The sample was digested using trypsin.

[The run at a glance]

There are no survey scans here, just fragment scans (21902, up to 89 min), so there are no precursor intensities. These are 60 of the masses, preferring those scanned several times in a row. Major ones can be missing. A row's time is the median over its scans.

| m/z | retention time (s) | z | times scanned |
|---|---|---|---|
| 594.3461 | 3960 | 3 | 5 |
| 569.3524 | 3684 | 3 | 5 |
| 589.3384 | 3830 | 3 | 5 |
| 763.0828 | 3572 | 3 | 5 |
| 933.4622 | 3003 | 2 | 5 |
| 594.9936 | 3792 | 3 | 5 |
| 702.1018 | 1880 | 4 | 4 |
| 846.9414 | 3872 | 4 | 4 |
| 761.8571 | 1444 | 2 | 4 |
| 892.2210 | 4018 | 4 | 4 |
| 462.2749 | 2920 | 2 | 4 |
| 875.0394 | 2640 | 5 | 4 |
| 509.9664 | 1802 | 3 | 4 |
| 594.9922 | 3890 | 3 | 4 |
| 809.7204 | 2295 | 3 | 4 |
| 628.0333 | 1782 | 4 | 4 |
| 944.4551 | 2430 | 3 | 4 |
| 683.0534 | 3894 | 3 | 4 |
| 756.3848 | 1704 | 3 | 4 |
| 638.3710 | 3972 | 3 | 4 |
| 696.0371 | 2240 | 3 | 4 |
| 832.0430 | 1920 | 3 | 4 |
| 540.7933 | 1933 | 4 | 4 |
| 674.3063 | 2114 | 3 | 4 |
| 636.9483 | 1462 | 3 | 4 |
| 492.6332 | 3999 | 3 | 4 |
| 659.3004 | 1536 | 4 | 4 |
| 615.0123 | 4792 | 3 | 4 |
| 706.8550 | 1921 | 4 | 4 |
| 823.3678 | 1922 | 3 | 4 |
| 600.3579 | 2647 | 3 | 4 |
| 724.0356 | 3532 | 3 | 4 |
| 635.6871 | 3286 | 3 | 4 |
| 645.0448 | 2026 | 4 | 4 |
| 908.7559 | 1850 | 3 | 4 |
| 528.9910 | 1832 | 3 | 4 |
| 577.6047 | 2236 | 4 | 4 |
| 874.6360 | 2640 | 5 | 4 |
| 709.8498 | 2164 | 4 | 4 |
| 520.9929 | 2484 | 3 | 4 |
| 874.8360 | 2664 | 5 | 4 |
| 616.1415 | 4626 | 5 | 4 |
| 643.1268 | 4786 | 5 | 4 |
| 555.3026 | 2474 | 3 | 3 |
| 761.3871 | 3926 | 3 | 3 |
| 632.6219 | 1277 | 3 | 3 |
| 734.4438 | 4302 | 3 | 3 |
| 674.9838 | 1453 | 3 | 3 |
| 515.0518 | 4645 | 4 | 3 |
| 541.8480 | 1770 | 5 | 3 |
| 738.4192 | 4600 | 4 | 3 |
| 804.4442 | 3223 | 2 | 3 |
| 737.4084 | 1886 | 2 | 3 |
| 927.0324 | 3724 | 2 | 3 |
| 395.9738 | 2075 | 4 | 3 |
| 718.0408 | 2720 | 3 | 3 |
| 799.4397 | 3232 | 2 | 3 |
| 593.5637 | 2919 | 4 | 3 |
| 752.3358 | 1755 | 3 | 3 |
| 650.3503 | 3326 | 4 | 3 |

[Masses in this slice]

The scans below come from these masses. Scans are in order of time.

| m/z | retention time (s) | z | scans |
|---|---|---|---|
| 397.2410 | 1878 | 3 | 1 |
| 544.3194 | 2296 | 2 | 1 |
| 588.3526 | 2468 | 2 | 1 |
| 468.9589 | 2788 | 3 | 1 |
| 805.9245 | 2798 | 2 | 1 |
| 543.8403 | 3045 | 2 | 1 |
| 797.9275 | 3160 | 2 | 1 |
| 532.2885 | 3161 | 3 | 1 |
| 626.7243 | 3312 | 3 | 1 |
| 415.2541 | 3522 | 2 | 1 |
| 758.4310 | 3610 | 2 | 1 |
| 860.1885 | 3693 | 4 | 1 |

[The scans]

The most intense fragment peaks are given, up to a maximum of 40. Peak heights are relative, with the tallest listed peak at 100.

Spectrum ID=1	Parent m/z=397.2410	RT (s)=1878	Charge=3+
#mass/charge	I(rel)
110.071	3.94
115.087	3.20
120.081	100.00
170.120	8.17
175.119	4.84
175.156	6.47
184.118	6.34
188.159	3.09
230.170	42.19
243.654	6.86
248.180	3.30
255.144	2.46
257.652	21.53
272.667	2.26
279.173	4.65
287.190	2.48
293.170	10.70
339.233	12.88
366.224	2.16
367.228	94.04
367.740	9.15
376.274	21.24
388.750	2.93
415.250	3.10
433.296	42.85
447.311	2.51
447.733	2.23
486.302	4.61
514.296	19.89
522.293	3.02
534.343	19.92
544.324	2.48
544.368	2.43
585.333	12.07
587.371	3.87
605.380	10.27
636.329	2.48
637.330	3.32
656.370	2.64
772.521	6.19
Sequence: (+229.16)-HFAATGK(+229.16)
Probability correct: 0.99
Peak assignments: Imm-H 110.071; Imm-F 120.081; b1^2+ 184.118; intact tag 230.170; b2^2+ 257.652; b3^2+ 293.170; a1 339.233; b1 367.228; y1 376.274; y2 433.296; a2 486.302; b2 514.296; y3 534.343; b3 585.333; y4-H2O 587.371; y4 605.380; b4 656.370

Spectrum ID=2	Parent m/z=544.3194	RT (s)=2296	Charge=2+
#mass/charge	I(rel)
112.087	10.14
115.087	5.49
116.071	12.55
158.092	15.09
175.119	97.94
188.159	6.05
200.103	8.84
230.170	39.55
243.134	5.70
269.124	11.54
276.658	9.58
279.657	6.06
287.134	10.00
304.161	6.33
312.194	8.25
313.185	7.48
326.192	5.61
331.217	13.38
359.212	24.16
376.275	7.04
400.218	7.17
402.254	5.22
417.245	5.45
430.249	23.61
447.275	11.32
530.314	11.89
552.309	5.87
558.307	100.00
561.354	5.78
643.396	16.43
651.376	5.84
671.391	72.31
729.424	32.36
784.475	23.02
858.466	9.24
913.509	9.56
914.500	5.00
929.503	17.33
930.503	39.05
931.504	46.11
Sequence: (+229.16)-EAQLLER
Probability correct: 0.99
Peak assignments: Imm-R-NH3 112.087; y1-NH3 158.092; y1 175.119; int. AQ 200.103; intact tag 230.170; int. LE 243.134; y2-NH3 287.134; y2 304.161; int. AQL 313.185; a1 331.217; b1 359.212; y3-NH3 400.218; a2 402.254; y3 417.245; b2 430.249; a3 530.314; b3 558.307; a4 643.396; b4 671.391; y6 729.424; b5 784.475; b6 913.509

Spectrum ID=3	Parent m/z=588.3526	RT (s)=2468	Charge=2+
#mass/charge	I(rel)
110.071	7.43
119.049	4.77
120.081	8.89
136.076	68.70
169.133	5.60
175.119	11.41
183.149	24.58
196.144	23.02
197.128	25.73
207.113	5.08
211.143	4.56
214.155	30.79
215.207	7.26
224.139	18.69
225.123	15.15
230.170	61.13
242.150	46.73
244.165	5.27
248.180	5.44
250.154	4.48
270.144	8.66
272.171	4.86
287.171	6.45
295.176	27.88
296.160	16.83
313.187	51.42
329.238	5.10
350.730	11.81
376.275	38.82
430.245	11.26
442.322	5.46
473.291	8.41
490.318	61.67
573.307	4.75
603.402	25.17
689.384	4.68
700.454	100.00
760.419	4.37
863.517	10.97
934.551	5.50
Sequence: QLAYPINK(+229.16)
Probability correct: 0.99
Peak assignments: Imm-Y 136.076; int. PI-CO 183.149; int. PI 211.143; a2 214.155; b2-H2O 224.139; b2-NH3 225.123; intact tag 230.170; b2 242.150; b3-H2O 295.176; b3-NH3 296.160; b3 313.187; y4^2+ 350.730; y1 376.275; y2-NH3 473.291; y2 490.318; b5 573.307; y3 603.402; y4 700.454; y5 863.517; y6 934.551

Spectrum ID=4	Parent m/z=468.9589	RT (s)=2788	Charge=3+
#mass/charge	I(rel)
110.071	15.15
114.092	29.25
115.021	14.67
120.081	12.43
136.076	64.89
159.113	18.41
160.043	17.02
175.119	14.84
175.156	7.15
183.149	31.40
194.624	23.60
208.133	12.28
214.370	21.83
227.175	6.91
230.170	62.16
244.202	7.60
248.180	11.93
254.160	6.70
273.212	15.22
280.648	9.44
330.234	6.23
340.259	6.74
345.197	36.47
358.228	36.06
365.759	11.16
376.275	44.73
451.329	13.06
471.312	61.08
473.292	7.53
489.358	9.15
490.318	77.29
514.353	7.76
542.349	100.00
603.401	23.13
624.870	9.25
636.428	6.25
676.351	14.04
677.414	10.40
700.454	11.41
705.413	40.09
Relative to scan 3, this peptide measures about 229.16 Da heavier. Recurring here: scan 3's y1, y2, y3 and y4. Moved by the same mass: scan 3's b2 to 471.312, b3 to 542.349.
Sequence: (+229.16)-QLAYPINK(+229.16)
Probability correct: 0.99
Peak assignments: Imm-Y 136.076; intact tag 230.170; a1 330.234; b1 358.228; y1 376.275; b2 471.312; y2-NH3 473.292; y2 490.318; a3 514.353; b3 542.349; y3 603.401; a4 677.414; y4 700.454; b4 705.413

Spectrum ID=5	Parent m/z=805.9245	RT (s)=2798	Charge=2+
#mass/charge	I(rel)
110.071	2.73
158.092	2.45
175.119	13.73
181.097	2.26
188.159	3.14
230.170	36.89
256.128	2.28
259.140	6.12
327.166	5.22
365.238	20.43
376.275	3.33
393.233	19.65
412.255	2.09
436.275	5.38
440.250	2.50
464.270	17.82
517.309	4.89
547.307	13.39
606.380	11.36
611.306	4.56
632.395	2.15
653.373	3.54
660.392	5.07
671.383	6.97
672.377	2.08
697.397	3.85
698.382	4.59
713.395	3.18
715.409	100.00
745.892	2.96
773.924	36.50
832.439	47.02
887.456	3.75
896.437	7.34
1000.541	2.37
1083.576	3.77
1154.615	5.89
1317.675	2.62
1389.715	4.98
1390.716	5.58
Sequence: (+229.16)-YAM(+15.99)IGDPTGALTR
Probability correct: 0.99
Peak assignments: y1-NH3 158.092; y1 175.119; intact tag 230.170; int. PTG 256.128; y2-NH3 259.140; int. PTGA 327.166; a1 365.238; b1 393.233; a2 436.275; int. PTGAL 440.250; b2 464.270; y5 517.309; b3-CH4SO 547.307; b3 611.306; b4-CH4SO 660.392; y7-H2O 697.397; y7-NH3 698.382; y7 715.409; p-CH4SO^2+ 773.924; b6-CH4SO 832.439; y9 887.456; b6 896.437; y10 1000.541; y11-CH4SO 1083.576; y12-CH4SO 1154.615; b11-H2O 1317.675

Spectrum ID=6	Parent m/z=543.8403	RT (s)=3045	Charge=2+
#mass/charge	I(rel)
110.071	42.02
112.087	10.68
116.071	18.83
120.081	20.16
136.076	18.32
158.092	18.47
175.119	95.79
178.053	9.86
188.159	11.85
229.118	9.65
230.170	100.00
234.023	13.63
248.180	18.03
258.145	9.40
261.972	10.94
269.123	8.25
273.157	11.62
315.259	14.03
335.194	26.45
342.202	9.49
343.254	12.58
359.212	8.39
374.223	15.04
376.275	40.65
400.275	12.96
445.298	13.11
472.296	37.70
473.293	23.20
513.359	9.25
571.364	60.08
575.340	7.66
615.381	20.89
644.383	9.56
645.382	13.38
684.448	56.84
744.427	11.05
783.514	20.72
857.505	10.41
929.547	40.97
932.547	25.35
Sequence: (+229.16)-IEVLVER
Probability correct: 0.95
Peak assignments: Imm-R-NH3 112.087; y1-NH3 158.092; y1 175.119; intact tag 230.170; a1 315.259; int. EVL 342.202; b1 343.254; b2 472.296; b3 571.364; y5 615.381; b4 684.448; y6 744.427; b5 783.514

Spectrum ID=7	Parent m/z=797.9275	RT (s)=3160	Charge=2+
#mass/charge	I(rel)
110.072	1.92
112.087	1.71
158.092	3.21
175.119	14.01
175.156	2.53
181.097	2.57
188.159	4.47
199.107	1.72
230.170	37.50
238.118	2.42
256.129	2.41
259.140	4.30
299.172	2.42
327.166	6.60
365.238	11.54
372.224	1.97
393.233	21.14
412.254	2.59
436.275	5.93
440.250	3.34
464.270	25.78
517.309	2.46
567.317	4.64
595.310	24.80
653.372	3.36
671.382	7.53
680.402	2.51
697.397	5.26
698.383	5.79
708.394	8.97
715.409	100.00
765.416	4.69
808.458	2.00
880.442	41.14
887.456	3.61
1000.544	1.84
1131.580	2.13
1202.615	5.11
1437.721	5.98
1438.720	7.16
Relative to scan 5, the neutral mass is about 15.99 Da lighter. The peaks in common include scan 5's b1, b2, y1, y5, y7, y9 and y10. Moved by the same mass: scan 5's b3 to 595.310, b6 to 880.442.
Sequence: (+229.16)-YAMIGDPTGALTR
Probability correct: 0.99
Peak assignments: Imm-R-NH3 112.087; y1-NH3 158.092; y1 175.119; int. PT-H2O 181.097; int. PT 199.107; intact tag 230.170; int. PTG-H2O 238.118; int. PTG 256.129; y2-NH3 259.140; int. PTGA 327.166; a1 365.238; y3-NH3 372.224; b1 393.233; a2 436.275; int. PTGAL 440.250; b2 464.270; y5 517.309; a3 567.317; b3 595.310; a4 680.402; y7-H2O 697.397; y7-NH3 698.383; b4 708.394; y7 715.409; b5 765.416; b6 880.442; y9 887.456; y10 1000.544; y11 1131.580; y12 1202.615

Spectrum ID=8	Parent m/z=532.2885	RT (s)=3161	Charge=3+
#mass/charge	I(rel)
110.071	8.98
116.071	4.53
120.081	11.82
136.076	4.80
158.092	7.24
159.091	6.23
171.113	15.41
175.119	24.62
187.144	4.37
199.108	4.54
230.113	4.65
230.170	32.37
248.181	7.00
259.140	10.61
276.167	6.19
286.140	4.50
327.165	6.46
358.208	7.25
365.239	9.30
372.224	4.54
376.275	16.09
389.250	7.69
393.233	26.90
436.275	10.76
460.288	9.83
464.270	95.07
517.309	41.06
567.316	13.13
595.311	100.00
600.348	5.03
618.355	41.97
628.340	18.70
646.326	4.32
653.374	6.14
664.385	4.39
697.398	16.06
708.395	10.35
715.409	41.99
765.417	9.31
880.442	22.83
Same neutral mass as scan 7, in a different charge state and at about the same time. Shared peaks include scan 7's b2, b3, b4, b5, b6, y1, y5 and y7.
Sequence: (+229.16)-YAMIGDPTGALTR
Probability correct: 0.99
Peak assignments: Imm-Y 136.076; y1-NH3 158.092; int. IG 171.113; y1 175.119; int. PT 199.108; int. TGA 230.113; intact tag 230.170; y2-NH3 259.140; y2 276.167; int. IGD 286.140; int. PTGA 327.165; y7^2+ 358.208; a1 365.239; y3-NH3 372.224; y3 389.250; b1 393.233; a2 436.275; y4 460.288; b2 464.270; y5 517.309; a3 567.316; b3 595.311; y6-H2O 600.348; y6 618.355; y7-H2O 697.398; b4 708.395; y7 715.409; b5 765.417; b6 880.442

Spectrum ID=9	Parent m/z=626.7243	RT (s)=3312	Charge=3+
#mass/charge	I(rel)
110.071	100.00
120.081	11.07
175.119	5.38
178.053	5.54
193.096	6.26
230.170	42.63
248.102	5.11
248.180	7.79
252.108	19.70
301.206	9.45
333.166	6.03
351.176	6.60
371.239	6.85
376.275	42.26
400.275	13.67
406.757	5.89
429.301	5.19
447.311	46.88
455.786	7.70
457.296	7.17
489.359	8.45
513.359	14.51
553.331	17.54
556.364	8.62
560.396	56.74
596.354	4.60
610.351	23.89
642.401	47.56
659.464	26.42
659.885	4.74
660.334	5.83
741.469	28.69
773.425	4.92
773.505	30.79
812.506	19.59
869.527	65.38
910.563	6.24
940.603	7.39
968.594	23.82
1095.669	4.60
Sequence: (+229.16)-AVLEVAGVHNVLAK(+229.16)
Probability correct: 0.99
Peak assignments: Imm-H 110.071; intact tag 230.170; int. HN 252.108; b1 301.206; int. VHN 351.176; y1 376.275; b2 400.275; y2-H2O 429.301; y2 447.311; y6^2+ 455.786; b3 513.359; b9^2+ 553.331; y3 560.396; b10^2+ 610.351; b4 642.401; y4 659.464; b11^2+ 659.885; b5 741.469; y5 773.505; b6 812.506; b7 869.527; y6 910.563; a8 940.603; b8 968.594

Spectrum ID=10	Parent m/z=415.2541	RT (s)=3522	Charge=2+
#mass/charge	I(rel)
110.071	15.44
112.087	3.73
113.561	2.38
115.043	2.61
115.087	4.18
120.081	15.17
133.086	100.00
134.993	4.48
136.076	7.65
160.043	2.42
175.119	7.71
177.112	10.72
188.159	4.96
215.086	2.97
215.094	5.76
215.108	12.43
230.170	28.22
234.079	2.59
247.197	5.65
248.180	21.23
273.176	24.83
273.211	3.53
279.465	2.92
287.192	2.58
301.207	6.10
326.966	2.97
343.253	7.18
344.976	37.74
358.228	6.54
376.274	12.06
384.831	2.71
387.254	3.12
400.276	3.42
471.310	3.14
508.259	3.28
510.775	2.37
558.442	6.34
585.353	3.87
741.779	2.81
Sequence: not identified

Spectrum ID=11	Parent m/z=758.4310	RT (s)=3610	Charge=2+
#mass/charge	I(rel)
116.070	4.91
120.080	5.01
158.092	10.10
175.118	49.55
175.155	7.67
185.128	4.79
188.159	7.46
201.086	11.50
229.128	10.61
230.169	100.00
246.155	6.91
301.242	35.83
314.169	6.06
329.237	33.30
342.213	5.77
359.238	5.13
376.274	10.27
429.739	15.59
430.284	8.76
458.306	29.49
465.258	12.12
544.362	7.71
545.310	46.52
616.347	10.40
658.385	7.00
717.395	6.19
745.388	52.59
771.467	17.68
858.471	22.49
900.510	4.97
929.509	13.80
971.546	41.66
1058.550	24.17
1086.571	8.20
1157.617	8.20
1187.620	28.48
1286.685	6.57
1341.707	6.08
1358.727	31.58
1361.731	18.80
Sequence: (+229.16)-VTDAEIAEVLAR
Probability correct: 0.99
Peak assignments: y1-NH3 158.092; y1 175.118; int. IA 185.128; int. AE 201.086; y2-NH3 229.128; intact tag 230.169; y2 246.155; a1 301.242; int. AEI 314.169; b1 329.237; y3-NH3 342.213; y3 359.238; b2 430.284; y4 458.306; b3 545.310; b4 616.347; y6 658.385; a5 717.395; b5 745.388; y7 771.467; b6 858.471; y8 900.510; b7 929.509; y9 971.546; b8 1058.550; y10 1086.571; b9 1157.617; y11 1187.620

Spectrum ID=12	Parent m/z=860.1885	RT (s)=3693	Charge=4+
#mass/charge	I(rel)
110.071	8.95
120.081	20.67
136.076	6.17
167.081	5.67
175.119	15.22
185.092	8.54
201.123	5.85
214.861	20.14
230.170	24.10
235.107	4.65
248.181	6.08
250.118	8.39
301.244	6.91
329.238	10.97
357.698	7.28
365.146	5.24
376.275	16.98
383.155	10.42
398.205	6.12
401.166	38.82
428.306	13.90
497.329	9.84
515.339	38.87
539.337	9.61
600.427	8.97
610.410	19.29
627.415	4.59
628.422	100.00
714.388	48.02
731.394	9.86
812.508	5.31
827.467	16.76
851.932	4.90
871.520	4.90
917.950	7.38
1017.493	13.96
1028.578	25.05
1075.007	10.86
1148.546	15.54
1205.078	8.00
Sequence: (+229.16)-VVSLPSTDIFDAQDEEYRESVLPSNVAAR picked at isotope +1
Probability correct: 0.99
Peak assignments: Imm-F 120.081; Imm-Y 136.076; int. PS-H2O 167.081; y1 175.119; int. PS 185.092; int. SL 201.123; intact tag 230.170; a1 301.244; b1 329.238; y7^2+ 357.698; int. PSNV 398.205; int. PSTD 401.166; b2 428.306; b3-H2O 497.329; b3 515.339; a4 600.427; b4-H2O 610.410; b4 628.422; y7 714.388; y13^2+ 731.394; b6 812.508; y8 827.467; y16^2+ 917.950; y18^2+ 1017.493; b8 1028.578; y19^2+ 1075.007; y20^2+ 1148.546; y21^2+ 1205.078

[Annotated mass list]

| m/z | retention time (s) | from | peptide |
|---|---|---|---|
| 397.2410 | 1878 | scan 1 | (+229.16)-HFAATGK(+229.16) |
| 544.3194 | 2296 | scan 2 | (+229.16)-EAQLLER |
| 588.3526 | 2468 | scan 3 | QLAYPINK(+229.16) |
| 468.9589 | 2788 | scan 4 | (+229.16)-QLAYPINK(+229.16) |
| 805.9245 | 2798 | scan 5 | (+229.16)-YAM(+15.99)IGDPTGALTR |
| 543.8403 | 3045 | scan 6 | (+229.16)-IEVLVER |
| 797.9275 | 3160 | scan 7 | (+229.16)-YAMIGDPTGALTR |
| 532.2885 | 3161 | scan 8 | (+229.16)-YAMIGDPTGALTR |
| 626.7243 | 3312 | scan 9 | (+229.16)-AVLEVAGVHNVLAK(+229.16) |
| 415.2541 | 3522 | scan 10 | unassigned |
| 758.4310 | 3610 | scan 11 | (+229.16)-VTDAEIAEVLAR |
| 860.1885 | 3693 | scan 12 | (+229.16)-VVSLPSTDIFDAQDEEYRESVLPSNVAAR picked at isotope +1 |